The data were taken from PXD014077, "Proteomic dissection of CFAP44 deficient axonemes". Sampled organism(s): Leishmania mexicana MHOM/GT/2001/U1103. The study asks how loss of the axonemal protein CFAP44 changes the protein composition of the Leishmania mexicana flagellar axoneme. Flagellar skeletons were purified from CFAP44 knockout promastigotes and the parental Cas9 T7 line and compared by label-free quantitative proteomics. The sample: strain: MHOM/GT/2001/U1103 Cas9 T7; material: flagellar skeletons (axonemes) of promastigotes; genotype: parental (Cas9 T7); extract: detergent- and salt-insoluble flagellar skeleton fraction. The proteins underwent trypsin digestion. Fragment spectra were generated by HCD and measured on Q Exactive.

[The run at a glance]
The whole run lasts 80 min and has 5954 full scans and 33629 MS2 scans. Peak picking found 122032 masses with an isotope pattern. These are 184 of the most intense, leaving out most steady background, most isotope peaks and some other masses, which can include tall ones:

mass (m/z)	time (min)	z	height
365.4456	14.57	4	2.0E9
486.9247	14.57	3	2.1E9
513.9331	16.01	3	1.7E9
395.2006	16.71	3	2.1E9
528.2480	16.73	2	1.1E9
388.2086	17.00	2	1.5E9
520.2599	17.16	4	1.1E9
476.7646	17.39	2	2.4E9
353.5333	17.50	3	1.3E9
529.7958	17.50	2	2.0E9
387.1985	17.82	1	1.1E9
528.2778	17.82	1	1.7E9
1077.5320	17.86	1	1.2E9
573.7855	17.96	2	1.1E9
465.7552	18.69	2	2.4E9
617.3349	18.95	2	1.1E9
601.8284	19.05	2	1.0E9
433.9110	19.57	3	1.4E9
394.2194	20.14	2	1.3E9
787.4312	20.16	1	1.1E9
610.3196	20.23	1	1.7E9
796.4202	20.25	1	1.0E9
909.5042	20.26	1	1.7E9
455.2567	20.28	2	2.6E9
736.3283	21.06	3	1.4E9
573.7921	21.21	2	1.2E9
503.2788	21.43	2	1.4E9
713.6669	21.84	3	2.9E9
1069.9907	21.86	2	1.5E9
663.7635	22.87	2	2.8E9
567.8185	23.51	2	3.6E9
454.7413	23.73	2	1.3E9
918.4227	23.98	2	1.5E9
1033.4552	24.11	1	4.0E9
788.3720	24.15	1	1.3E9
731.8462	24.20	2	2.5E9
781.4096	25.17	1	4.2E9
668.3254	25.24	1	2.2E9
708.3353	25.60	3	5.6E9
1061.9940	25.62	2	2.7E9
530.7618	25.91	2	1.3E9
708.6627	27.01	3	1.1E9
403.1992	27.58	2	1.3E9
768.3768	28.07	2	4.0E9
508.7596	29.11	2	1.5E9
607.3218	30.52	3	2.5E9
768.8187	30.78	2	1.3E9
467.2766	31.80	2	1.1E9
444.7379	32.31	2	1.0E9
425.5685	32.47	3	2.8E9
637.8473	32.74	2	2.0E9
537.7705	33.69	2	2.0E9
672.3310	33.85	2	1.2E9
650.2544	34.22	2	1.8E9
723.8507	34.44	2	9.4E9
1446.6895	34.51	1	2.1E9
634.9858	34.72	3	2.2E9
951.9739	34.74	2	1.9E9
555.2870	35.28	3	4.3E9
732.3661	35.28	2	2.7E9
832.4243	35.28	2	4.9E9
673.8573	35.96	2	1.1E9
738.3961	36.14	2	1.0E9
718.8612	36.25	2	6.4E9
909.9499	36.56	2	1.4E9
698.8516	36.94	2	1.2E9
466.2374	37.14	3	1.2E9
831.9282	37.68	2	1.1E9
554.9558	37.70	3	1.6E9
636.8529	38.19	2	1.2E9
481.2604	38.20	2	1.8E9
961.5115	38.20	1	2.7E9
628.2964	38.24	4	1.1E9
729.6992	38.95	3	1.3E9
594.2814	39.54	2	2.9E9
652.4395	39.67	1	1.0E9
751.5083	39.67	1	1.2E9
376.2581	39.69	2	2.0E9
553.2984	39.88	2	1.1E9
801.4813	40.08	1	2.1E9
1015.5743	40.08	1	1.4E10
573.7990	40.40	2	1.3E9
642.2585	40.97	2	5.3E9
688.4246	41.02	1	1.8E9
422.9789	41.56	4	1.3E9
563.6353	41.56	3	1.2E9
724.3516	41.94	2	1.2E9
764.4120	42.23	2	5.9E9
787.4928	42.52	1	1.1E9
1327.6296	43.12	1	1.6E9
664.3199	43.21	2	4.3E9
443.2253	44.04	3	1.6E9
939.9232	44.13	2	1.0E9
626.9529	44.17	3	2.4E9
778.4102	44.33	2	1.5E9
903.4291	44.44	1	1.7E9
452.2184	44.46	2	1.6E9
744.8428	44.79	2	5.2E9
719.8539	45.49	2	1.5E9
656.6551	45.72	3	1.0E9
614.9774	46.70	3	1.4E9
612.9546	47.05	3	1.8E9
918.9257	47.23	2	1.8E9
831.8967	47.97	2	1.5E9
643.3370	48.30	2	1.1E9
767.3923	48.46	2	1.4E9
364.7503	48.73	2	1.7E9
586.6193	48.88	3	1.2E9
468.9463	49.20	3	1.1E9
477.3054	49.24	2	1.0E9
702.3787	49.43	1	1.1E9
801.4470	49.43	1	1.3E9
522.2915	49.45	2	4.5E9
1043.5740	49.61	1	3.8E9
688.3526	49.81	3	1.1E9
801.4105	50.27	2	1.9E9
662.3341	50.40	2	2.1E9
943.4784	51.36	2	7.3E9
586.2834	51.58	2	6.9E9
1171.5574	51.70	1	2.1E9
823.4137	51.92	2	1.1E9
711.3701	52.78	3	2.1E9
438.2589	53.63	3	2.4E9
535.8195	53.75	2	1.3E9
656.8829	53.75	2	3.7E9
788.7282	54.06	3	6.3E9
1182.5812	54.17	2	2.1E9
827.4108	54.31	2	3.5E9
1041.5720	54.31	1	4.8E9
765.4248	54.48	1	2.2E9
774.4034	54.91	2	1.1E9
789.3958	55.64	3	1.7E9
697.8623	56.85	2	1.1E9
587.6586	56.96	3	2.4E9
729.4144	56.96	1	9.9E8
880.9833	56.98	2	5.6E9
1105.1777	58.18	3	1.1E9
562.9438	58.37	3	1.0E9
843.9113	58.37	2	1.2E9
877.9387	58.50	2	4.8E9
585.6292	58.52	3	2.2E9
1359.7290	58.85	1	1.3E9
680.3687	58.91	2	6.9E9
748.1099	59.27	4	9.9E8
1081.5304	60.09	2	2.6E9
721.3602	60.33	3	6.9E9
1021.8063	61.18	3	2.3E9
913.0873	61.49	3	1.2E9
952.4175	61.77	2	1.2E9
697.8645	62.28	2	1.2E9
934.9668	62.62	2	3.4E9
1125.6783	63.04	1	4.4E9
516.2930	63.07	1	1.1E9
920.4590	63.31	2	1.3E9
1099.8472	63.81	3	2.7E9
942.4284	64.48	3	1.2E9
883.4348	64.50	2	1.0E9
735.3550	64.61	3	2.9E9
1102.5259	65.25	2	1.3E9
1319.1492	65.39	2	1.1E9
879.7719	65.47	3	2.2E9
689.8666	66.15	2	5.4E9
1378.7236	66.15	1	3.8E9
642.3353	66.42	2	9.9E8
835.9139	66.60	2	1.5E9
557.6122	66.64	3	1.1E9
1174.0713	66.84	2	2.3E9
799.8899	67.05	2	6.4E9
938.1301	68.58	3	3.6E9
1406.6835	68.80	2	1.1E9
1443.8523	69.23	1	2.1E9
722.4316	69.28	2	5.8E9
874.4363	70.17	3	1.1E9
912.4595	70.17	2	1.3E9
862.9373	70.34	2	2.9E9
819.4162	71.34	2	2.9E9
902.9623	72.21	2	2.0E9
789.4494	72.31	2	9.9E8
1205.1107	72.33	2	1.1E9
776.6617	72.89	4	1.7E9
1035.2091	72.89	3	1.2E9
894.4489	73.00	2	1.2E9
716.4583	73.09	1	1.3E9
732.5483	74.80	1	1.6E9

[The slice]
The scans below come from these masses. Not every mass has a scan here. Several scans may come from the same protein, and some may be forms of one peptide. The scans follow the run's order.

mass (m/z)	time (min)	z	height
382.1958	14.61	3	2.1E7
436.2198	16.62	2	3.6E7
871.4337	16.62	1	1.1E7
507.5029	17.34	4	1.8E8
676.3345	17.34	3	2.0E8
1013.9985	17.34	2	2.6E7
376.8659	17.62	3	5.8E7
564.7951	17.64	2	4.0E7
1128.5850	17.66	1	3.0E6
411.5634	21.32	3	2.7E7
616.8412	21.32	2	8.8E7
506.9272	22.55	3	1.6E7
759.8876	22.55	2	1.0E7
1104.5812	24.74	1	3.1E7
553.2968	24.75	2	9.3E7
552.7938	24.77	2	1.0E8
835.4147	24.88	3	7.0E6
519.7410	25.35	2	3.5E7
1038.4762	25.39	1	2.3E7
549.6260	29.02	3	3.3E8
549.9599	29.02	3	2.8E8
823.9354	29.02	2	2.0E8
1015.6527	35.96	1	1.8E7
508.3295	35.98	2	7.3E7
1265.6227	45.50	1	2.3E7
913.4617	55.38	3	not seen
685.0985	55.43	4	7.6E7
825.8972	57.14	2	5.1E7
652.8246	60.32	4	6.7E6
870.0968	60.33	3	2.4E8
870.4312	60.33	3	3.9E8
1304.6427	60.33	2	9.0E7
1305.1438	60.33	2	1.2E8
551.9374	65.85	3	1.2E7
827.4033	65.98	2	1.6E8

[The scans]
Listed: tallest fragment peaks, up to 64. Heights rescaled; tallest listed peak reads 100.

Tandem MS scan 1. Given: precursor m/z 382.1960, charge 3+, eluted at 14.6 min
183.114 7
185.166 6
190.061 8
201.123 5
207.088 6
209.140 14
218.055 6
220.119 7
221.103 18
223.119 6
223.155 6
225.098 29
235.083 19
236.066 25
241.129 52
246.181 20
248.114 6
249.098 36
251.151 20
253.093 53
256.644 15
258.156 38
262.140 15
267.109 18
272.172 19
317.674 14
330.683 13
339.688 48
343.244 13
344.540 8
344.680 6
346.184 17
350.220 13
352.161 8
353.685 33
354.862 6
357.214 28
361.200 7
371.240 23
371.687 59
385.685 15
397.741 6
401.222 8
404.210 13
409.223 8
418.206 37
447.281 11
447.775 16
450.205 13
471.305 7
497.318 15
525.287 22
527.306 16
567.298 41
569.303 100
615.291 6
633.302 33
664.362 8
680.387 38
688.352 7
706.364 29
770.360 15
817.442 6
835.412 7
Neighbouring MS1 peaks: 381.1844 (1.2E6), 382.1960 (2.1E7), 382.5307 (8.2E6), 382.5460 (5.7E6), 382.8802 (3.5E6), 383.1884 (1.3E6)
Candidates:
* TRLM(+15.99)DHEVK: secure, 99%
Protein: Uncharacterized protein (LMXM_29_3680, E9B1E2)
Peaks accounted for: b2-NH3+ at 241.129; y2+ at 246.181; y4++ at 256.644; b2+ at 258.156; a3+ at 343.244; y3-H2O+ at 357.214; b3+ at 371.240; b6++ at 385.685; b7++ at 450.205; b5-CH4SO+ at 569.303; b5-H2O+ at 615.291; b5+ at 633.302; b6-CH4SO+ at 706.364; b6+ at 770.360

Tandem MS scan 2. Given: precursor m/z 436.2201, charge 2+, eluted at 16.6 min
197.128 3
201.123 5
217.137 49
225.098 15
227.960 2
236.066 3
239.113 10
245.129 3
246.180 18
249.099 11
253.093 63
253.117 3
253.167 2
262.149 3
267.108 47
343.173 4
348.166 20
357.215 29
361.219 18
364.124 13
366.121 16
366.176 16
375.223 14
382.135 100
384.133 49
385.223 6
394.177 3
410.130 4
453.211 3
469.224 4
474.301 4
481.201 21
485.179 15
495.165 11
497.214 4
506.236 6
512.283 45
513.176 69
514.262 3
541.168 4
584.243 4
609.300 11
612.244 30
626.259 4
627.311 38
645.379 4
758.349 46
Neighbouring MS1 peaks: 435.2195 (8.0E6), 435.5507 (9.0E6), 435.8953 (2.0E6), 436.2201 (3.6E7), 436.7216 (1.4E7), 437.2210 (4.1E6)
Candidates:
* LMDHEVK: secure, 99%
Protein: Uncharacterized protein (LMXM_29_3680, E9B1E2)
Peaks accounted for: a2+ at 217.137; b2+ at 245.129; y2+ at 246.180; internal-HEV-H2O at 348.166; y3-H2O+ at 357.215; internal-DHE-H2O at 364.124; internal-HEV at 366.176; y3+ at 375.223; internal-DHE at 382.135; internal-MDH at 384.133; a4+ at 469.224; internal-DHEV at 481.201; b4+ at 497.214; y4+ at 512.283; internal-MDHE at 513.176; y5-H2O+ at 609.300; b5+ at 626.259; y5+ at 627.311; y6+ at 758.349

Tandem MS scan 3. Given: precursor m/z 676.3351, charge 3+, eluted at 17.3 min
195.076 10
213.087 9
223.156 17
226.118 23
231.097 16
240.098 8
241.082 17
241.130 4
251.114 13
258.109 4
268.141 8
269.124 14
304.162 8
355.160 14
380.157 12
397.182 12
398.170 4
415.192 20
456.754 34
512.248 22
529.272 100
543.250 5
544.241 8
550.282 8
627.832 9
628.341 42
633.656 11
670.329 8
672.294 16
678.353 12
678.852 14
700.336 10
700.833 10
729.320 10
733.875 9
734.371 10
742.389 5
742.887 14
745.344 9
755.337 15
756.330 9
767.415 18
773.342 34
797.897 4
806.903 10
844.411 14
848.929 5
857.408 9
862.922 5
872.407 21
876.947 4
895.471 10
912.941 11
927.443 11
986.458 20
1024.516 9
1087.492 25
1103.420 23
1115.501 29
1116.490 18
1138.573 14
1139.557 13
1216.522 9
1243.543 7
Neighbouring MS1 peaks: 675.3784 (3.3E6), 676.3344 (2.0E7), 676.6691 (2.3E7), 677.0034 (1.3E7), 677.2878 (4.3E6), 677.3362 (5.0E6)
Candidates:
* EEREQTVNEQRVPQER: secure, 99%
Protein: Uncharacterized protein (LMXM_29_3680, E9B1E2)
Peaks accounted for: internal-PQ at 226.118; a2+ at 231.097; internal-EQ-H2O at 240.098; b2-H2O+ at 241.082; internal-EQ at 258.109; y2+ at 304.162; internal-PQE at 355.160; b3-H2O+ at 397.182; b3-NH3+ at 398.170; b3+ at 415.192; y7++ at 456.754; y4-NH3+ at 512.248; y4+ at 529.272; internal-EREQ at 543.250; b4+ at 544.241; y10++ at 627.832; y5+ at 628.341; precursor-H2O+++ at 670.329; b5+ at 672.294; y11++ at 678.353; y11++ 13C at 678.852; b11++ at 700.336; b11++ 13C at 700.833; y12-NH3++ at 733.875; y12-NH3++ 13C at 734.371; y12++ at 742.389; a6+ at 745.344; b6-H2O+ at 755.337; y6-NH3+ at 767.415; b6+ at 773.342; y13-H2O++ at 797.897; y13++ at 806.903; a7+ at 844.411; b7+ at 872.407; y7-NH3+ at 895.471; b8+ at 986.458; y8-NH3+ at 1024.516; b9+ at 1115.501; y9-NH3+ at 1138.573; b10+ at 1243.543

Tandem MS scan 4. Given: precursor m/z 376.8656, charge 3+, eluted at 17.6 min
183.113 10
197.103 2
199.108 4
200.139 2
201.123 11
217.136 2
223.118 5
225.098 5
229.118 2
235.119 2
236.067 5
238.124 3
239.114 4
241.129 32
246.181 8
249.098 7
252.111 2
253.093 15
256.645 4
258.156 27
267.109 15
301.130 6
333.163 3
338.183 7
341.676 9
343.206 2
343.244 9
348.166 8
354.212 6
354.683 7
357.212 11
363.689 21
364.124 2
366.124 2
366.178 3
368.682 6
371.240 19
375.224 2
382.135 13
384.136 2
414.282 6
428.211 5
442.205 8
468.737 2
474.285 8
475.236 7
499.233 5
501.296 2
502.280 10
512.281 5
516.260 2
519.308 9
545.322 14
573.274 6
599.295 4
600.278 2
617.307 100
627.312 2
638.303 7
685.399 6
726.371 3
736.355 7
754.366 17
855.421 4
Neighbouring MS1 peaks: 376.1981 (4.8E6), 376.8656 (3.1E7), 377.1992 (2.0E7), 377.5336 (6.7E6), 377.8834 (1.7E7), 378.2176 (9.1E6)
Relative to scan 1, the neutral mass is about 15.99 Da lighter. The peaks in common include that scan's b2+, b3+, y2+ and y4++. Shifted by that mass, divided by the ion's charge: scan 1's b5+ to 617.307, b6+ to 754.366, b7++ to 442.205.
Candidates:
* TRLMDHEVK: secure, 99%
Protein: Uncharacterized protein (LMXM_29_3680, E9B1E2)
Peaks accounted for: internal-EV-CO at 201.123; internal-DH-CO at 225.098; internal-EV at 229.118; internal-HE-CO at 239.114; b2-NH3+ at 241.129; y2+ at 246.181; internal-HE-H2O at 249.098; internal-DH at 253.093; y4++ at 256.645; b2+ at 258.156; internal-HE at 267.109; a3+ at 343.244; internal-HEV-H2O at 348.166; b3-NH3+ at 354.212; y3-H2O+ at 357.212; internal-DHE-H2O at 364.124; internal-HEV at 366.178; b6-H2O++ at 368.682; b3+ at 371.240; y3+ at 375.224; internal-DHE at 382.135; internal-MDH at 384.136; b7++ at 442.205; a4+ at 474.285; b4+ at 502.280; y4+ at 512.281; internal-RLMD at 516.260; b5-H2O+ at 599.295; b5-NH3+ at 600.278; b5+ at 617.307; y5+ at 627.312; a6+ at 726.371; b6-H2O+ at 736.355; b6+ at 754.366

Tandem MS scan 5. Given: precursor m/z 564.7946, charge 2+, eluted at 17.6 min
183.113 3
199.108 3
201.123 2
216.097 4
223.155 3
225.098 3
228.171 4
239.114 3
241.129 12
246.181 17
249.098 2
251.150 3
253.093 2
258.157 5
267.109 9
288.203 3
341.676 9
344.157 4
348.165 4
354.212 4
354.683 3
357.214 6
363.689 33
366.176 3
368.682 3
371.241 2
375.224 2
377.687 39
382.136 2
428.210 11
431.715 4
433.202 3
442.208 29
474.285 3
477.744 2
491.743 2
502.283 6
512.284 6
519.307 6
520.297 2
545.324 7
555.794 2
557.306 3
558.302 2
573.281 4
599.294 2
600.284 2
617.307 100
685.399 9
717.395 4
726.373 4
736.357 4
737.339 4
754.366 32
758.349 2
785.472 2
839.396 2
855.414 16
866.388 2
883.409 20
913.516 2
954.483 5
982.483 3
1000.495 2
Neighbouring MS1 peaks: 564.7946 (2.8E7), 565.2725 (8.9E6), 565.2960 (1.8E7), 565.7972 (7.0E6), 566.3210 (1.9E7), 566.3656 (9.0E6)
The same neutral mass as scan 4, in a different charge state and at about the same time. Recurring here: scan 4's b3+, b4+, b5+, b6+, b7++, y2+, y3+ and y4+.
Candidates:
* TRLMDHEVK: secure, 99%
Protein: Uncharacterized protein (LMXM_29_3680, E9B1E2)
Peaks accounted for: internal-DH-CO at 225.098; y2-H2O+ at 228.171; internal-HE-CO at 239.114; b2-NH3+ at 241.129; y2+ at 246.181; internal-HE-H2O at 249.098; internal-DH at 253.093; b2+ at 258.157; internal-HE at 267.109; internal-HEV-H2O at 348.165; b3-NH3+ at 354.212; y3-H2O+ at 357.214; internal-HEV at 366.176; b6-H2O++ at 368.682; b3+ at 371.241; y3+ at 375.224; b6++ at 377.687; internal-DHE at 382.136; b7-H2O++ at 433.202; b7++ at 442.208; a4+ at 474.285; b8++ at 491.743; b4+ at 502.283; y4+ at 512.284; precursor-H2O++ at 555.794; b5-H2O+ at 599.294; b5-NH3+ at 600.284; b5+ at 617.307; a6+ at 726.373; b6-H2O+ at 736.357; b6-NH3+ at 737.339; b6+ at 754.366; y6+ at 758.349; a7+ at 855.414; b7-NH3+ at 866.388; b7+ at 883.409; a8+ at 954.483; b8+ at 982.483

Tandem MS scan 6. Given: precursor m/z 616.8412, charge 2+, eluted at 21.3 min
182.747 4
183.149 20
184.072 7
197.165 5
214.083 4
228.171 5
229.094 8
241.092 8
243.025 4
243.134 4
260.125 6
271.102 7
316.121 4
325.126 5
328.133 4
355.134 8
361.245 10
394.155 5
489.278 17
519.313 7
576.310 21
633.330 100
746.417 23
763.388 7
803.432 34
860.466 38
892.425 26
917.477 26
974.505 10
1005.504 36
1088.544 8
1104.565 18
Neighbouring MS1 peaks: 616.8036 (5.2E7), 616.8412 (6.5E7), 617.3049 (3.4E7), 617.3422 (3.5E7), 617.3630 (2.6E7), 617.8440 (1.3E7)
Candidates:
* KVIEEDSATLK: secure, 99%
Protein: Uncharacterized protein (LMXM_29_3680, E9B1E2)
Peaks accounted for: b2+ at 228.171; internal-SAT at 260.125; y3+ at 361.245; y5+ at 519.313; y7+ at 763.388; y8+ at 892.425; y9+ at 1005.504; y10+ at 1104.565

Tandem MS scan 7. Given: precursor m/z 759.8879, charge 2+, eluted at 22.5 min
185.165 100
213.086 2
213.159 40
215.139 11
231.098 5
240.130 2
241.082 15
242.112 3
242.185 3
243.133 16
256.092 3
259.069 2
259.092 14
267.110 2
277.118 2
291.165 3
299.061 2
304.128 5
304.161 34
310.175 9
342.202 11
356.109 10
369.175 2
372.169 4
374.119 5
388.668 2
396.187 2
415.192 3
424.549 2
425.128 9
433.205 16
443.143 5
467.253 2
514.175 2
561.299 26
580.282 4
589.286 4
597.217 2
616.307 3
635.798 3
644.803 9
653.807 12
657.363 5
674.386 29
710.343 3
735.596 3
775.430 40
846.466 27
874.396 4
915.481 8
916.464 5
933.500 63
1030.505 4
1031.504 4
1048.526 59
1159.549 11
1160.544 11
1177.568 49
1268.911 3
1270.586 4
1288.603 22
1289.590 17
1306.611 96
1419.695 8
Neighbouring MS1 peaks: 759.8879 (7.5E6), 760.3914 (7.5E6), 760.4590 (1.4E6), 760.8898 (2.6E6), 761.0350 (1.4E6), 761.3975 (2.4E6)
Candidates:
* VIEEDSATLKEER: secure, 99%
Protein: Uncharacterized protein (LMXM_29_3680, E9B1E2)
Peaks accounted for: a2+ at 185.165; b2+ at 213.159; internal-TL at 215.139; internal-EE-CO at 231.098; internal-EE-H2O at 241.082; internal-LK at 242.185; internal-IE at 243.133; internal-EE at 259.092; y2+ at 304.161; b3+ at 342.202; internal-EED-H2O at 356.109; internal-EED at 374.119; y3-H2O+ at 415.192; y3+ at 433.205; y8++ at 467.253; y4+ at 561.299; y10-H2O++ at 580.282; y10++ at 589.286; y11-H2O++ at 644.803; y11++ at 653.807; y5-NH3+ at 657.363; y5+ at 674.386; y6+ at 775.430; y7+ at 846.466; y8-H2O+ at 915.481; y8-NH3+ at 916.464; y8+ at 933.500; y9-NH3+ at 1031.504; y9+ at 1048.526; y10-H2O+ at 1159.549; y10-NH3+ at 1160.544; y10+ at 1177.568; y11-H2O+ at 1288.603; y11-NH3+ at 1289.590; y11+ at 1306.611; y12+ at 1419.695

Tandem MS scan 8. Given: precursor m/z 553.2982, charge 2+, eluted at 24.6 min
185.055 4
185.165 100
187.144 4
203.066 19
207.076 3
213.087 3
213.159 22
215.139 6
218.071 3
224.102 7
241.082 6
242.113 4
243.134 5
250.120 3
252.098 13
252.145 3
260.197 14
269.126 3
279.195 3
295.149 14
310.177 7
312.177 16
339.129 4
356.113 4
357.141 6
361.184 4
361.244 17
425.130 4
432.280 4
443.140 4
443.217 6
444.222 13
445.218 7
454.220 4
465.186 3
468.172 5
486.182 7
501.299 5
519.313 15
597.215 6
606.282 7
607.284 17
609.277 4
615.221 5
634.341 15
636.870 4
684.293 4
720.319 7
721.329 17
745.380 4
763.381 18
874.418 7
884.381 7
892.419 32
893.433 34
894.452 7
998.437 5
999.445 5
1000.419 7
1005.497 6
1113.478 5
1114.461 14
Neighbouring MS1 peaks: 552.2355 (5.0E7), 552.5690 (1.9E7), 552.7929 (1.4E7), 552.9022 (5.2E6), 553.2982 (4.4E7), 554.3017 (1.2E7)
Candidates:
* VIEEDSATLK selected as M+1: secure, 99%
Protein: Uncharacterized protein (LMXM_29_3680, E9B1E2)
Peaks accounted for: internal-DS-H2O at 185.055; a2+ at 185.165; internal-TL-CO at 187.144; internal-DS at 203.066; b2+ at 213.159; internal-TL at 215.139; internal-IE at 243.134; y2+ at 260.197; y3+ at 361.244; y4+ at 432.280; y5-H2O+ at 501.299; y5+ at 519.313; y6+ at 634.341; y7-H2O+ at 745.380; y7+ at 763.381; y8-H2O+ at 874.418; y8+ at 892.419; y9+ at 1005.497

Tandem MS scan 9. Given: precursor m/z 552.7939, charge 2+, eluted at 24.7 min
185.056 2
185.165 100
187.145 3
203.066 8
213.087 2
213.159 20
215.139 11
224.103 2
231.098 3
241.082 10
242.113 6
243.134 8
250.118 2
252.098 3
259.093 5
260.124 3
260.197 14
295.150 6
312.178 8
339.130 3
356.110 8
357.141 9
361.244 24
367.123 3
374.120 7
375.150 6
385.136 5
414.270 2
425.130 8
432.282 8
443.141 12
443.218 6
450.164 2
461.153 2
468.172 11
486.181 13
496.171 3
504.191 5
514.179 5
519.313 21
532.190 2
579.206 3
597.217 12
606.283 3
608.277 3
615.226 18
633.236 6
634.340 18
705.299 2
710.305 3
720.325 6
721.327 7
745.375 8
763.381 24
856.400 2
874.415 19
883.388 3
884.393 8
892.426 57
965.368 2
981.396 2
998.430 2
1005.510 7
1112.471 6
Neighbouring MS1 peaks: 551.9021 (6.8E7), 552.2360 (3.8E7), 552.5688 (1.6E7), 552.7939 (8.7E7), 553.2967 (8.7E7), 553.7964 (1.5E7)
Against scan 6, this peptide measures about 128.09 Da lighter. Shared peaks include that scan's y3+, y5+, y7+, y8+ and y9+.
Candidates:
* VIEEDSATLK: secure, 99%
Protein: Uncharacterized protein (LMXM_29_3680, E9B1E2)
Peaks accounted for: a2+ at 185.165; internal-TL-CO at 187.145; b2+ at 213.159; internal-TL at 215.139; internal-EE-CO at 231.098; internal-EE-H2O at 241.082; internal-SAT-H2O at 242.113; internal-IE at 243.134; internal-EE at 259.093; internal-SAT at 260.124; y2+ at 260.197; internal-EED-H2O at 356.110; y3+ at 361.244; internal-EED at 374.120; internal-DSAT at 375.150; y4-H2O+ at 414.270; y4+ at 432.282; internal-EEDS at 461.153; y5+ at 519.313; y6+ at 634.340; y7-H2O+ at 745.375; y7+ at 763.381; y8-H2O+ at 874.415; y8+ at 892.426; y9+ at 1005.510
Probably mixed in: SDNGPANNYNYMHR [z=3] - b2+ at 203.066; y2+ at 312.178; y3+ at 443.218; y4+ at 606.283; y5+ at 720.325; y6+ at 883.388

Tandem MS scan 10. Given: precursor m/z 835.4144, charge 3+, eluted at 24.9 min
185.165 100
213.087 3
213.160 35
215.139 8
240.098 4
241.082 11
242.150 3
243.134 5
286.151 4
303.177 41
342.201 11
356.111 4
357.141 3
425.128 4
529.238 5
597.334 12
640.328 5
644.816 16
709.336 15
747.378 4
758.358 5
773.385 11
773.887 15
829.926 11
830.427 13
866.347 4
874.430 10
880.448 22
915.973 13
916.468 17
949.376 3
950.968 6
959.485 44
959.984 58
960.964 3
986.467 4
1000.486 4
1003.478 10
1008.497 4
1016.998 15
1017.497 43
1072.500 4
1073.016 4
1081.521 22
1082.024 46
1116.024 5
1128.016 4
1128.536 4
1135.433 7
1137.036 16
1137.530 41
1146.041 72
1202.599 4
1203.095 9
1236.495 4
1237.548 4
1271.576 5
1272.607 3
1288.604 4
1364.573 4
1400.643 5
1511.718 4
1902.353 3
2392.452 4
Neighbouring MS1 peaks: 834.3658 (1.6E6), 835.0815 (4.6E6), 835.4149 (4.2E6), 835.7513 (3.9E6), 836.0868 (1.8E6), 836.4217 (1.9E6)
Candidates:
* VIEEDSATLKEEREQTVNEQR selected as M+1: secure, 99%
Protein: Uncharacterized protein (LMXM_29_3680, E9B1E2)
Peaks accounted for: a2+ at 185.165; b2+ at 213.160; internal-TL at 215.139; internal-IE at 243.134; y2-NH3+ at 286.151; y2+ at 303.177; b3+ at 342.201; y4-NH3+ at 529.238; y10++ at 644.816; y11++ at 709.336; y12++ at 773.385; y12++ 13C at 773.887; y13++ at 829.926; y13++ 13C at 830.427; y7+ at 874.430; y14++ at 880.448; y15++ at 915.973; y15++ 13C at 916.468; y16-NH3++ at 950.968; y16++ at 959.485; y16++ 13C at 959.984; y8+ at 1003.478; y17++ at 1016.998; y17++ 13C at 1017.497; y18-NH3++ at 1073.016; y18++ at 1081.521; y18++ 13C at 1082.024; y19-H2O++ at 1137.036; y19-NH3++ at 1137.530; y19++ at 1146.041; y11-NH3+ at 1400.643

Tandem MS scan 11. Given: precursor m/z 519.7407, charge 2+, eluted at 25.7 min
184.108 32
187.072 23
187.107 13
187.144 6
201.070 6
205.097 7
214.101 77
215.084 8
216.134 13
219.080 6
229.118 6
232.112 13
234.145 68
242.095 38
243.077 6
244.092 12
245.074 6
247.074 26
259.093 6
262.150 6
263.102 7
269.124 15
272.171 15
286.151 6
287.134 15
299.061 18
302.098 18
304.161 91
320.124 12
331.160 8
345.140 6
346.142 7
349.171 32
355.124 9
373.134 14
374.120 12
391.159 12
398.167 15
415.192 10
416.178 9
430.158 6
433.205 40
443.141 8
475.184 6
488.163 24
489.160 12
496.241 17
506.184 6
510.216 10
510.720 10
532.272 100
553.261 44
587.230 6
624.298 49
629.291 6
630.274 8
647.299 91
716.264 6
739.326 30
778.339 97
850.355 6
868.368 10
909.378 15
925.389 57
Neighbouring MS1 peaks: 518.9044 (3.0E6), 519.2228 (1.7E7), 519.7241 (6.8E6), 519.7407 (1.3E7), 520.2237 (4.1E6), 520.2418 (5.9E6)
Candidates:
* LGEDAGFDSK: secure, 99%
Protein: Uncharacterized protein (LMXM_29_3680, E9B1E2)
Peaks accounted for: y2-H2O+ at 216.134; y2+ at 234.145; internal-DAG at 244.092; internal-GED at 302.098; internal-GFD at 320.124; y3-H2O+ at 331.160; y3+ at 349.171; internal-GEDA at 373.134; internal-DAGF at 391.159; y4+ at 496.241; y5+ at 553.261; y6+ at 624.298; y7+ at 739.326; y8-H2O+ at 850.355; y8+ at 868.368; y9+ at 925.389
Probably mixed in: QMMDVEER [z=2] - y2+ at 304.161; y3+ at 433.205; y4+ at 532.272; y5+ at 647.299; y6+ at 778.339; y7+ at 909.378

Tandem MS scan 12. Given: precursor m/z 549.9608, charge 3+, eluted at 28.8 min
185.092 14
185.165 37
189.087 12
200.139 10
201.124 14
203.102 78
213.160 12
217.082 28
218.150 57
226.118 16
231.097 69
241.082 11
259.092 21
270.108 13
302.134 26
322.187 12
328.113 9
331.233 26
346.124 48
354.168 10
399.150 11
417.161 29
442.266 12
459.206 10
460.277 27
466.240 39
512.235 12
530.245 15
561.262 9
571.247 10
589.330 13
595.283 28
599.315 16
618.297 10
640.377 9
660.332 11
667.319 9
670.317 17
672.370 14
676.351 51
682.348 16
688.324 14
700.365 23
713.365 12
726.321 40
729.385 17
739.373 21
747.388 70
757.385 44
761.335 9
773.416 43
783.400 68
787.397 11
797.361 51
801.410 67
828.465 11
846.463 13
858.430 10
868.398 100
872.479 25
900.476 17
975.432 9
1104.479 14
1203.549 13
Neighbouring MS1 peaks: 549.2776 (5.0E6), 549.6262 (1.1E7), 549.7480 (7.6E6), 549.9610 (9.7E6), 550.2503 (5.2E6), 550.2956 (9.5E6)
Candidates:
* IVDRDTTVASEELAK selected as M+1: secure, 99%
Protein: Uncharacterized protein (LMXM_29_3680, E9B1E2)
Peaks accounted for: a2+ at 185.165; y2-H2O+ at 200.139; y2-NH3+ at 201.124; b2+ at 213.160; y2+ at 218.150; internal-SEE-H2O at 328.113; y3+ at 331.233; internal-SEE at 346.124; internal-ASEE at 417.161; y4-H2O+ at 442.266; internal-SEEL at 459.206; y4+ at 460.277; b5+ at 599.315; a6+ at 672.370; y6+ at 676.351; b6-H2O+ at 682.348; b6+ at 700.365; y7+ at 747.388; a7+ at 773.416; b7-H2O+ at 783.400; b7+ at 801.410; y8+ at 846.463; a8+ at 872.479; b8+ at 900.476

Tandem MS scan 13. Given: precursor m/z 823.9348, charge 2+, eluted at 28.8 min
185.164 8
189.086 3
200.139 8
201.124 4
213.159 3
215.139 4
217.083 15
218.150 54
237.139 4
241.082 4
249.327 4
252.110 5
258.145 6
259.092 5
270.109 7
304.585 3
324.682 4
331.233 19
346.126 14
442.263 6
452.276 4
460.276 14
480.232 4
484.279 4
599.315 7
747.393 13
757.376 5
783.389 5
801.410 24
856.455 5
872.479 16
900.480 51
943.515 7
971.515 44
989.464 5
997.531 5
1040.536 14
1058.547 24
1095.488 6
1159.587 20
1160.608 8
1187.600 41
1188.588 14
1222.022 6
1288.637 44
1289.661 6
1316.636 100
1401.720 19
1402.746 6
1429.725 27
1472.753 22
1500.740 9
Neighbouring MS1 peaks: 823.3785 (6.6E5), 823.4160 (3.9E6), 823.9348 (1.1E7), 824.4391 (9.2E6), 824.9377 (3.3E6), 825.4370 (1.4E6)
Candidates:
* IVDRDTTVASEELAK: secure, 99%
Protein: Uncharacterized protein (LMXM_29_3680, E9B1E2)
Peaks accounted for: a2+ at 185.164; internal-DT-CO at 189.086; y2-H2O+ at 200.139; y2-NH3+ at 201.124; b2+ at 213.159; internal-DT at 217.083; y2+ at 218.150; internal-EE-H2O at 241.082; internal-VAS at 258.145; internal-EE at 259.092; y3+ at 331.233; internal-SEE at 346.126; y4-H2O+ at 442.263; y4+ at 460.276; b5+ at 599.315; y7+ at 747.393; b7-H2O+ at 783.389; b7+ at 801.410; a8+ at 872.479; b8+ at 900.480; a9+ at 943.515; b9+ at 971.515; b10-H2O+ at 1040.536; b10+ at 1058.547; b11+ at 1187.600; a12+ at 1288.637; b12+ at 1316.636; a13+ at 1401.720; b13+ at 1429.725; a14+ at 1472.753; b14+ at 1500.740

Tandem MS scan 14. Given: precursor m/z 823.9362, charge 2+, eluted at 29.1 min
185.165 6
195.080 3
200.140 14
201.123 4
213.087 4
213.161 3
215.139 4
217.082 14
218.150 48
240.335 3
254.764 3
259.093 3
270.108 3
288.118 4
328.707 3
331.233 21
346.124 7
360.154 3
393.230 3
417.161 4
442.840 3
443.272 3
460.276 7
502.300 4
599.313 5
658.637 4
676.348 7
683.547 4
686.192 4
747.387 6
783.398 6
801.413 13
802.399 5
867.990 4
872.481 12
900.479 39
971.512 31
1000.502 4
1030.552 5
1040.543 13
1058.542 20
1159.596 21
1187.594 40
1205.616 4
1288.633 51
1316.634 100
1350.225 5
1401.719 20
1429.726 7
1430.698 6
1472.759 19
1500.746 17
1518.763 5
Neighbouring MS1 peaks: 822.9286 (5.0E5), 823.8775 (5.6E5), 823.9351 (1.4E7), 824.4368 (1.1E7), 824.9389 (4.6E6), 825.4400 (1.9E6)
The same precursor as scan 13 and at about the same time. Shared peaks include scan 13's b11+, b12+, b13+, b14+, y2+, y3+, y4+ and y7+.
Candidates:
* IVDRDTTVASEELAK: secure, 99%
Protein: Uncharacterized protein (LMXM_29_3680, E9B1E2)
Peaks accounted for: a2+ at 185.165; y2-H2O+ at 200.140; y2-NH3+ at 201.123; b2+ at 213.161; internal-DT at 217.082; y2+ at 218.150; internal-EE at 259.093; internal-ASE-H2O at 270.108; internal-ASE at 288.118; y3+ at 331.233; internal-SEE at 346.124; internal-ASEE at 417.161; y4+ at 460.276; b5+ at 599.313; y6+ at 676.348; y7+ at 747.387; b7-H2O+ at 783.398; b7+ at 801.413; a8+ at 872.481; b8+ at 900.479; b9+ at 971.512; y10-H2O+ at 1030.552; b10-H2O+ at 1040.543; b10+ at 1058.542; a11+ at 1159.596; b11+ at 1187.594; a12+ at 1288.633; b12+ at 1316.634; a13+ at 1401.719; b13+ at 1429.726; a14+ at 1472.759; b14+ at 1500.746

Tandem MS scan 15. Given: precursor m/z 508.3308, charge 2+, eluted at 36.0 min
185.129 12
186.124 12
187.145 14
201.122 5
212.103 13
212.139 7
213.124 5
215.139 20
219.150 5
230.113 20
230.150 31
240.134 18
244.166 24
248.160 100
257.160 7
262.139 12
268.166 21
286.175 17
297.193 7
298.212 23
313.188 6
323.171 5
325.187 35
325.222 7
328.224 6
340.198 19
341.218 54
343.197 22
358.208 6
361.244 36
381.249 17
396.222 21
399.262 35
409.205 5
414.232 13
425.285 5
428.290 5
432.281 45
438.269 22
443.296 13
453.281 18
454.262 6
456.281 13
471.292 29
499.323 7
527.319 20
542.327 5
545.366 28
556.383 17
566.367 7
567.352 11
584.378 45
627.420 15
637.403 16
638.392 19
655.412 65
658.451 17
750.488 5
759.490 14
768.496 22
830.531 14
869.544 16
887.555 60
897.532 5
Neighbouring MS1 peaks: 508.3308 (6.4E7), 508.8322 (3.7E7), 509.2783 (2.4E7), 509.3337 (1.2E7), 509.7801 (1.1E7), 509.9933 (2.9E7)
Candidates:
* KGATILALTK: secure, 99%
Protein: Uncharacterized protein (LMXM_29_3680, E9B1E2)
Peaks accounted for: internal-LA at 185.129; b2+ at 186.124; internal-TI-CO at 187.145; internal-GAT-H2O at 212.103; internal-TI at 215.139; internal-GAT at 230.113; y2-H2O+ at 230.150; b3-NH3+ at 240.134; y2+ at 248.160; b3+ at 257.160; internal-ATI-H2O at 268.166; internal-ATI at 286.175; internal-ILA at 298.212; internal-TIL at 328.224; b4-H2O+ at 340.198; internal-GATI at 343.197; b4+ at 358.208; y3+ at 361.244; internal-ATIL at 399.262; y4+ at 432.281; a5+ at 443.296; b5-H2O+ at 453.281; b5-NH3+ at 454.262; b5+ at 471.292; precursor-H2O++ at 499.323; y5+ at 545.366; a6+ at 556.383; b6-H2O+ at 566.367; b6-NH3+ at 567.352; b6+ at 584.378; a7+ at 627.420; b7-H2O+ at 637.403; b7-NH3+ at 638.392; b7+ at 655.412; y6+ at 658.451; b8-H2O+ at 750.488; y7+ at 759.490; b8+ at 768.496; y8+ at 830.531; b9+ at 869.544; y9+ at 887.555

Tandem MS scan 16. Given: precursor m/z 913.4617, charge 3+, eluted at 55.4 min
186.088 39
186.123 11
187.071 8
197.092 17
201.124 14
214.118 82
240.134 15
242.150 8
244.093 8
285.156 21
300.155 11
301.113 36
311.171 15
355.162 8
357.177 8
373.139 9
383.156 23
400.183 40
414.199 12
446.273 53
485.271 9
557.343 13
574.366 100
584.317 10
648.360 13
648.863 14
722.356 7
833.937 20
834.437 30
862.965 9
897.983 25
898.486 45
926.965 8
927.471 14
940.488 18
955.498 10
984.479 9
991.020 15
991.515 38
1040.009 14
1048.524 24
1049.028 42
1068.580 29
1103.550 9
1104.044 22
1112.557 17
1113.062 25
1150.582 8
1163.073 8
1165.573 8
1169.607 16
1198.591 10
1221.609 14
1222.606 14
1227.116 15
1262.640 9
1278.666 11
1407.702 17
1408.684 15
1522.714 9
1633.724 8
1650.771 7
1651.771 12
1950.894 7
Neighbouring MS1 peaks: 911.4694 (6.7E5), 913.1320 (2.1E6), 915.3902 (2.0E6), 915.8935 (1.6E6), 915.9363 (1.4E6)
Candidates:
* VNADIQ(+0.98)DADAWLEARPNPADSLARK selected as M+1: uncertain, 60%
* VNADIQDADAWLEARPNPADSLARK selected as M+2: outside chance, 25%
A deamidated peptide is hard to tell from a heavier isotope of the unmodified one.
Protein: Uncharacterized protein (LMXM_29_3680, E9B1E2)
Peaks accounted for, taking the likeliest candidate: internal-NA at 186.088; a2+ at 186.123; internal-AD at 187.071; b2-NH3+ at 197.092; internal-SL at 201.124; b2+ at 214.118; b3+ at 285.156; internal-ADI at 300.155; internal-NAD at 301.113; b4-NH3+ at 383.156; b4+ at 400.183; internal-NADI at 414.199; y5-NH3+ at 557.343; y5+ at 574.366; y12++ at 648.360; y12++ 13C at 648.863; y16++ at 897.983; y16++ 13C at 898.486; y17++ at 955.498; y18++ at 991.020; y18++ 13C at 991.515; y19-NH3++ at 1040.009; y19++ at 1048.524; y19++ 13C at 1049.028; y10+ at 1068.580; y20-H2O++ at 1104.044; y20++ at 1113.062; y21++ at 1169.607; y22++ at 1227.116; y23++ at 1262.640; b15-H2O+ at 1651.771

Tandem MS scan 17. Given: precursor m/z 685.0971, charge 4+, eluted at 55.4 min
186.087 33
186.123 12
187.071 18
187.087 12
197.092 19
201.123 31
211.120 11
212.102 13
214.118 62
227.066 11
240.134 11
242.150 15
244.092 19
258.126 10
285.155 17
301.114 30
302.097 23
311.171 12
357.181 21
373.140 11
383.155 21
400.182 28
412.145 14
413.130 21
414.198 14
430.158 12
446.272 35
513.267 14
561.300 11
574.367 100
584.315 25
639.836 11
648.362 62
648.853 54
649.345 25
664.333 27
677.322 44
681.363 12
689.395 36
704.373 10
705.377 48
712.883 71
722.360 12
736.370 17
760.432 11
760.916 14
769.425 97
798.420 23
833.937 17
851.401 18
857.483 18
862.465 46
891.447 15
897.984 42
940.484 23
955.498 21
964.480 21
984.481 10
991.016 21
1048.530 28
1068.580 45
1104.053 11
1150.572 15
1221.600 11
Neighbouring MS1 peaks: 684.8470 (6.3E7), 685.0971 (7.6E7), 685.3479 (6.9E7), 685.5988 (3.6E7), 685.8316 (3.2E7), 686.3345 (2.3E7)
Candidates:
* VNADIQDADAWLEARPNPADSLARK selected as M+1: probable, 95%
Protein: Uncharacterized protein (LMXM_29_3680, E9B1E2)
Peaks accounted for: internal-NA at 186.087; a2+ at 186.123; internal-AD at 187.071; b2-NH3+ at 197.092; internal-SL at 201.123; internal-PN at 212.102; b2+ at 214.118; internal-IQ at 242.150; internal-QD at 244.092; b3+ at 285.155; internal-NAD at 301.114; internal-DAD at 302.097; b4-NH3+ at 383.155; b4+ at 400.182; internal-NADI at 414.198; internal-QDAD at 430.158; b5+ at 513.267; y5+ at 574.367; y12++ at 648.362; y6+ at 689.395; y13-NH3++ at 704.373; y13++ at 712.883; y7+ at 760.432; y14-NH3++ at 760.916; y14++ at 769.425; y8+ at 857.483; y15++ at 862.465; y16++ at 897.984; y17++ at 955.498; y18++ at 991.016; y19++ at 1048.530; y10+ at 1068.580; y20-NH3++ at 1104.053

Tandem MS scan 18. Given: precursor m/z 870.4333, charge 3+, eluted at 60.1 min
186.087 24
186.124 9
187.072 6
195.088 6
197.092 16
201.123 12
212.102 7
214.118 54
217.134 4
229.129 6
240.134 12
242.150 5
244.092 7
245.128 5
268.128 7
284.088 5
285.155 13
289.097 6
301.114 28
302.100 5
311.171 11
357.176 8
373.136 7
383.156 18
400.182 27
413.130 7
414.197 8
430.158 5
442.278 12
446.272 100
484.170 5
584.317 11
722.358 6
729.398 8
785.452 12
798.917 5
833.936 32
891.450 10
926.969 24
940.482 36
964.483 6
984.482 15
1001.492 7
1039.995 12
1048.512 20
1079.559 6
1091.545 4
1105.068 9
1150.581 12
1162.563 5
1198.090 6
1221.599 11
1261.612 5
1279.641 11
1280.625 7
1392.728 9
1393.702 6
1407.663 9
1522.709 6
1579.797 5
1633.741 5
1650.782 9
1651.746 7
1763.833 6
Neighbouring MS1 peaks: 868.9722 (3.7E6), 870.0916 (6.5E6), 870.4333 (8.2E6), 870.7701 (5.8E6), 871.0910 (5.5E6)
Candidates:
* VNADIQDADAWLEARPNPADSLAR selected as M+1: secure, 99%
Protein: Uncharacterized protein (LMXM_29_3680, E9B1E2)
Peaks accounted for: internal-NA at 186.087; a2+ at 186.124; internal-AD at 187.072; b2-NH3+ at 197.092; internal-SL at 201.123; internal-PN at 212.102; b2+ at 214.118; y2-NH3+ at 229.129; internal-IQ at 242.150; internal-QD at 244.092; b3-NH3+ at 268.128; b3+ at 285.155; internal-NAD at 301.114; internal-DAD at 302.100; internal-DIQ at 357.176; internal-DADA at 373.136; b4-NH3+ at 383.156; b4+ at 400.182; internal-NADI at 414.197; internal-QDAD at 430.158; y4+ at 446.272; y11++ at 584.317; y15++ at 833.936; y16++ at 891.450; y17++ at 926.969; y9+ at 940.482; y18++ at 984.482; y19-NH3++ at 1039.995; y19++ at 1048.512; y10-NH3+ at 1079.559; y21++ at 1162.563; y22++ at 1198.090; y12-NH3+ at 1279.641; y13-NH3+ at 1392.728; b15-H2O+ at 1650.782

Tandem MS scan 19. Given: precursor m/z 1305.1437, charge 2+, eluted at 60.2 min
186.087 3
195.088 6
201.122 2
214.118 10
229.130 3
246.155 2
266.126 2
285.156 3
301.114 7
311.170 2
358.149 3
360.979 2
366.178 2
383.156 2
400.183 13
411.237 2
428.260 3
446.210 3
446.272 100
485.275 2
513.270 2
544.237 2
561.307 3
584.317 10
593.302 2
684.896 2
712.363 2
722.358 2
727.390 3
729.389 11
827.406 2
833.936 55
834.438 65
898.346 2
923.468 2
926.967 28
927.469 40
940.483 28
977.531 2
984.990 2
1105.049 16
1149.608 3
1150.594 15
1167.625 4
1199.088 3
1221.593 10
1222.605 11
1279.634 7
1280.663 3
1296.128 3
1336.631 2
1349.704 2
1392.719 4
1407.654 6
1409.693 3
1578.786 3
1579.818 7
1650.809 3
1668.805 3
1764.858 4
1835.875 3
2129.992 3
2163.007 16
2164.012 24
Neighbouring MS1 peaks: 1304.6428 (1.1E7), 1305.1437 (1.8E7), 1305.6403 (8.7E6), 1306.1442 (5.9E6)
Candidates:
* VNADIQDADAWLEARPNPADSLAR selected as M+1: secure, 99%
Protein: Uncharacterized protein (LMXM_29_3680, E9B1E2)
Peaks accounted for: internal-NA at 186.087; internal-SL at 201.122; b2+ at 214.118; y2-NH3+ at 229.130; y2+ at 246.155; b3+ at 285.156; internal-NAD at 301.114; b4-NH3+ at 383.156; b4+ at 400.183; y4-H2O+ at 428.260; y4+ at 446.272; a5+ at 485.275; b5+ at 513.270; y5+ at 561.307; y7-NH3+ at 712.363; y7+ at 729.389; y15++ at 833.936; y15++ 13C at 834.438; y9-NH3+ at 923.468; y17++ at 926.967; y17++ 13C at 927.469; y9+ at 940.483; y20++ at 1105.049; y11-H2O+ at 1149.608; y11-NH3+ at 1150.594; y11+ at 1167.625; y12-NH3+ at 1279.634; precursor-NH3++ at 1296.128; y13-NH3+ at 1392.719; y14-NH3+ at 1578.786; b15-H2O+ at 1650.809; b15+ at 1668.805; y16-NH3+ at 1764.858; b20+ at 2163.007; b20+ 13C at 2164.012

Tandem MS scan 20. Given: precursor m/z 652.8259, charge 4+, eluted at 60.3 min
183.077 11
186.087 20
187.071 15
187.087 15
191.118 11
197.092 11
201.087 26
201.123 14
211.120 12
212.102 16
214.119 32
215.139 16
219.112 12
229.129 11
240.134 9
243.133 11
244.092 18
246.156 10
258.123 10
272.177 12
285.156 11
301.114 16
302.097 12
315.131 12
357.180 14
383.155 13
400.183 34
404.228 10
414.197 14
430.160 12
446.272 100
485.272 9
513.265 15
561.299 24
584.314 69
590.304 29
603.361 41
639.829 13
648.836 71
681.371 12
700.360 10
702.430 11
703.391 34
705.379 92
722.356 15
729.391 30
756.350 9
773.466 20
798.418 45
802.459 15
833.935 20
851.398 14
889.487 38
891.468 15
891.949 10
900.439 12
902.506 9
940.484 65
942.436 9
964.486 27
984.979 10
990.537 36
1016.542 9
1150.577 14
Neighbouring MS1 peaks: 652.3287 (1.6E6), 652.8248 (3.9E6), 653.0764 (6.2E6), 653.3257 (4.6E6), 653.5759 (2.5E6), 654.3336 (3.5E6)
Candidates:
* VNADIQDADAWLEARPNPADSLAR: secure, 99%
Protein: Uncharacterized protein (LMXM_29_3680, E9B1E2)
Peaks accounted for: internal-EA-H2O at 183.077; internal-NA at 186.087; internal-AD at 187.071; b2-NH3+ at 197.092; internal-EA at 201.087; internal-SL at 201.123; internal-PN at 212.102; b2+ at 214.119; internal-LE-CO at 215.139; y2-NH3+ at 229.129; internal-LE at 243.133; internal-QD at 244.092; y2+ at 246.156; internal-AW at 258.123; b3+ at 285.156; internal-NAD at 301.114; internal-DAD at 302.097; internal-QDA at 315.131; b4-NH3+ at 383.155; b4+ at 400.183; internal-NADI at 414.197; internal-QDAD at 430.160; y4+ at 446.272; a5+ at 485.272; b5+ at 513.265; y5+ at 561.299; y11++ at 584.314; y12-H2O++ at 639.829; y12++ at 648.836; y13++ at 705.379; y7+ at 729.391; b7+ at 756.350; y14++ at 798.418; y15++ at 833.935; y9+ at 940.484

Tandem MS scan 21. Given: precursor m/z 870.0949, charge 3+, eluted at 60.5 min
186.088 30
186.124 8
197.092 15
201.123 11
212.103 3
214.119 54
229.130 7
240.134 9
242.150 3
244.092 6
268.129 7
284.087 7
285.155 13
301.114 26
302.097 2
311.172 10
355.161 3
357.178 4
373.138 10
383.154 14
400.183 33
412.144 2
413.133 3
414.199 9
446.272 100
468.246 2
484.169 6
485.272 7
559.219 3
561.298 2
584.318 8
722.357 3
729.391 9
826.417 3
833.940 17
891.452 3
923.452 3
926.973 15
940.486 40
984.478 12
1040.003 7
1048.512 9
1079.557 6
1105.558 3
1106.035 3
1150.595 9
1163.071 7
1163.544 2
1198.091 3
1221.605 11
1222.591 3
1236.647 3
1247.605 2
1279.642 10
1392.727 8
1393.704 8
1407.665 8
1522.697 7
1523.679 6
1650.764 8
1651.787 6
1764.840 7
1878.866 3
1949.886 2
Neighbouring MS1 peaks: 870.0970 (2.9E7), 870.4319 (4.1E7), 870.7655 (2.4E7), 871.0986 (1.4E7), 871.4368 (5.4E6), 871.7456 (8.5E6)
The same neutral mass as scan 20, at another charge and at about the same time. Shared peaks include that scan's b3+, b4+, y4+, y5+, y7+, y9+, y11++ and y15++.
Candidates:
* VNADIQDADAWLEARPNPADSLAR: secure, 99%
Protein: Uncharacterized protein (LMXM_29_3680, E9B1E2)
Peaks accounted for: internal-NA at 186.088; a2+ at 186.124; b2-NH3+ at 197.092; internal-SL at 201.123; internal-PN at 212.103; b2+ at 214.119; y2-NH3+ at 229.130; internal-IQ at 242.150; internal-QD at 244.092; b3-NH3+ at 268.129; b3+ at 285.155; internal-NAD at 301.114; internal-DAD at 302.097; internal-DIQ at 357.178; internal-DADA at 373.138; b4-NH3+ at 383.154; b4+ at 400.183; internal-NADI at 414.199; y4+ at 446.272; y5+ at 561.298; y11++ at 584.318; y7+ at 729.391; y15++ at 833.940; y16++ at 891.452; y9-NH3+ at 923.452; y17++ at 926.973; y9+ at 940.486; y18++ at 984.478; y19-NH3++ at 1040.003; y19++ at 1048.512; y10-NH3+ at 1079.557; y11-NH3+ at 1150.595; y22++ at 1198.091; y12-NH3+ at 1279.642; y13-NH3+ at 1392.727; b15-NH3+ at 1651.787

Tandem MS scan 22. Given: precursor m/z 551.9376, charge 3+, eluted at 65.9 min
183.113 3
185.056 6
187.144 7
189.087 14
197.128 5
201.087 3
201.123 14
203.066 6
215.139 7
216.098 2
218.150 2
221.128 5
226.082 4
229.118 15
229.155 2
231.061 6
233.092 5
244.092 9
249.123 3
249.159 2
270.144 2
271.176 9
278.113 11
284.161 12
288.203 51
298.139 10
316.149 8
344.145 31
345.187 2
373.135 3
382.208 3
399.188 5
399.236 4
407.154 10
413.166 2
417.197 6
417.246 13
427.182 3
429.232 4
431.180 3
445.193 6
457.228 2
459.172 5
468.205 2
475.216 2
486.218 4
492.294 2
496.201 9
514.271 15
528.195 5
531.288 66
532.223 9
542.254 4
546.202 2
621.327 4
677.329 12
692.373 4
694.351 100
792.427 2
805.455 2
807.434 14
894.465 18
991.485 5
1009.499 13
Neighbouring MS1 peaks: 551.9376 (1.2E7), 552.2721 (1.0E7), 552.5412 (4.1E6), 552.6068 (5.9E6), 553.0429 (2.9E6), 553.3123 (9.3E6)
Candidates:
* STIDDIDSLYNEIR: secure, 99%
Protein: Uncharacterized protein (LMXM_29_3680, E9B1E2)
Peaks accounted for: internal-SL-H2O at 183.113; internal-DS-H2O at 185.056; internal-TI-CO at 187.144; b2+ at 189.087; internal-TI-H2O at 197.128; internal-SL at 201.123; internal-DS at 203.066; internal-TI at 215.139; internal-NE-CO at 216.098; internal-NE-H2O at 226.082; internal-ID at 229.118; internal-DD at 231.061; internal-NE at 244.092; y2-NH3+ at 271.176; internal-YN at 278.113; b3-H2O+ at 284.161; y2+ at 288.203; internal-IDS-H2O at 298.139; internal-IDS at 316.149; internal-IDD at 344.145; b4-H2O+ at 399.188; y3-H2O+ at 399.236; internal-YNE at 407.154; b4+ at 417.197; y3+ at 417.246; internal-IDSL at 429.232; internal-TIDD at 445.193; internal-IDDI at 457.228; internal-DDID at 459.172; y4+ at 531.288; b5+ at 532.223; y5-NH3+ at 677.329; y5+ at 694.351; y6+ at 807.434; y7+ at 894.465; y8-H2O+ at 991.485; y8+ at 1009.499

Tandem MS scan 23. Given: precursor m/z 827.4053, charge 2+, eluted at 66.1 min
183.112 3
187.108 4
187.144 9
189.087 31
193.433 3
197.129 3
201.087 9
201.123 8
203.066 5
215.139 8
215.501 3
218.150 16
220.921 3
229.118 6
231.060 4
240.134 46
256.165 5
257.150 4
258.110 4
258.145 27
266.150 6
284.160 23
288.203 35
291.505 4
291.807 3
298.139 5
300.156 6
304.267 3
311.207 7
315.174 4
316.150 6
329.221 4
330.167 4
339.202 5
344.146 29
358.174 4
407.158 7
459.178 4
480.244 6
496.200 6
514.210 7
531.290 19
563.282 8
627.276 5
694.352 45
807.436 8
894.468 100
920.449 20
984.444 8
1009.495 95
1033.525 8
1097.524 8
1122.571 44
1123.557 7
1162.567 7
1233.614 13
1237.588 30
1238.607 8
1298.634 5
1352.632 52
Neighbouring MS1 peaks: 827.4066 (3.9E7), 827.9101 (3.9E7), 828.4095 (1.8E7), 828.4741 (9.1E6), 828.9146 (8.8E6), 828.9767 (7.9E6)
Same neutral mass as scan 22, in a different charge state and at about the same time. Recurring here: that scan's b2+, y2+, y4+, y5+, y6+, y7+ and y8+.
Candidates:
* STIDDIDSLYNEIR: secure, 99%
Protein: Uncharacterized protein (LMXM_29_3680, E9B1E2)
Peaks accounted for: internal-SL-H2O at 183.112; internal-TI-CO at 187.144; b2+ at 189.087; internal-TI-H2O at 197.129; internal-SL at 201.123; internal-DS at 203.066; internal-TI at 215.139; internal-ID at 229.118; internal-DD at 231.060; b3-H2O+ at 284.160; y2+ at 288.203; internal-IDS-H2O at 298.139; internal-IDS at 316.150; internal-TID at 330.167; internal-IDD at 344.146; internal-YNE at 407.158; b5-H2O+ at 514.210; y4+ at 531.290; y5+ at 694.352; y6+ at 807.436; y7+ at 894.468; y8+ at 1009.495; y9+ at 1122.571; y11+ at 1352.632

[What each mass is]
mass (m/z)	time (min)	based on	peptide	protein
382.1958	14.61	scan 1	TRLM(+15.99)DHEVK	Uncharacterized protein (E9B1E2)
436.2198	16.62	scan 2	LMDHEVK	Uncharacterized protein (E9B1E2)
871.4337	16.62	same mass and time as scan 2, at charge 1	LMDHEVK	Uncharacterized protein (E9B1E2)
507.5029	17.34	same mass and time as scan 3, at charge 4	EEREQTVNEQRVPQER	Uncharacterized protein (E9B1E2)
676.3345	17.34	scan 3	EEREQTVNEQRVPQER	Uncharacterized protein (E9B1E2)
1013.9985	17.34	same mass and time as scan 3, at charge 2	EEREQTVNEQRVPQER	Uncharacterized protein (E9B1E2)
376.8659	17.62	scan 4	TRLMDHEVK	Uncharacterized protein (E9B1E2)
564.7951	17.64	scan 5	TRLMDHEVK	Uncharacterized protein (E9B1E2)
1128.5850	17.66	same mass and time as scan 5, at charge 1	TRLMDHEVK	Uncharacterized protein (E9B1E2)
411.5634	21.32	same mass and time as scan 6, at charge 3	KVIEEDSATLK	Uncharacterized protein (E9B1E2)
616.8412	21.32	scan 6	KVIEEDSATLK	Uncharacterized protein (E9B1E2)
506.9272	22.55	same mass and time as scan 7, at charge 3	VIEEDSATLKEER	Uncharacterized protein (E9B1E2)
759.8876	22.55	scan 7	VIEEDSATLKEER	Uncharacterized protein (E9B1E2)
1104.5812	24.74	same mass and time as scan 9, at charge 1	VIEEDSATLK	Uncharacterized protein (E9B1E2)
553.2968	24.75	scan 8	VIEEDSATLK selected as M+1	Uncharacterized protein (E9B1E2)
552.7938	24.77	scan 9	VIEEDSATLK	Uncharacterized protein (E9B1E2)
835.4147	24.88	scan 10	VIEEDSATLKEEREQTVNEQR selected as M+1	Uncharacterized protein (E9B1E2)
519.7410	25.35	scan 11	LGEDAGFDSK	Uncharacterized protein (E9B1E2)
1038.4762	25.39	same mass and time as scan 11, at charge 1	LGEDAGFDSK	Uncharacterized protein (E9B1E2)
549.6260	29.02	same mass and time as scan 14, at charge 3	IVDRDTTVASEELAK	Uncharacterized protein (E9B1E2)
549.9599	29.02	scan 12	IVDRDTTVASEELAK selected as M+1	Uncharacterized protein (E9B1E2)
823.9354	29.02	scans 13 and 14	IVDRDTTVASEELAK	Uncharacterized protein (E9B1E2)
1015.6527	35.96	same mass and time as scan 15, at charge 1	KGATILALTK	Uncharacterized protein (E9B1E2)
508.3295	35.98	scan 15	KGATILALTK	Uncharacterized protein (E9B1E2)
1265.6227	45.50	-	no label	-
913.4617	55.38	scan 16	VNADIQ(+0.98)DADAWLEARPNPADSLARK selected as M+1 (uncertain)	Uncharacterized protein (E9B1E2)
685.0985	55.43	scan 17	VNADIQDADAWLEARPNPADSLARK selected as M+1	Uncharacterized protein (E9B1E2)
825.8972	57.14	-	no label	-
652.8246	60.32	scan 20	VNADIQDADAWLEARPNPADSLAR	Uncharacterized protein (E9B1E2)
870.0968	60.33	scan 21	VNADIQDADAWLEARPNPADSLAR	Uncharacterized protein (E9B1E2)
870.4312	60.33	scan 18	VNADIQDADAWLEARPNPADSLAR selected as M+1	Uncharacterized protein (E9B1E2)
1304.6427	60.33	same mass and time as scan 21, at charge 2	VNADIQDADAWLEARPNPADSLAR	Uncharacterized protein (E9B1E2)
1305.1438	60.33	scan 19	VNADIQDADAWLEARPNPADSLAR selected as M+1	Uncharacterized protein (E9B1E2)
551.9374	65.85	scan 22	STIDDIDSLYNEIR	Uncharacterized protein (E9B1E2)
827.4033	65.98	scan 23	STIDDIDSLYNEIR	Uncharacterized protein (E9B1E2)

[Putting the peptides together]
- Scans 1, 2, 3, 4, 5, 6, 7, 8, 9, 10, 11, 12, 13, 14, 15, 16, 17, 18, 19, 20, 21, 22 and 23: 13 peptides of Uncharacterized protein (LMXM_29_3680, E9B1E2). These scans cover residues 124-133, 162-170, 179-188 and 195-274 of its 442 residues.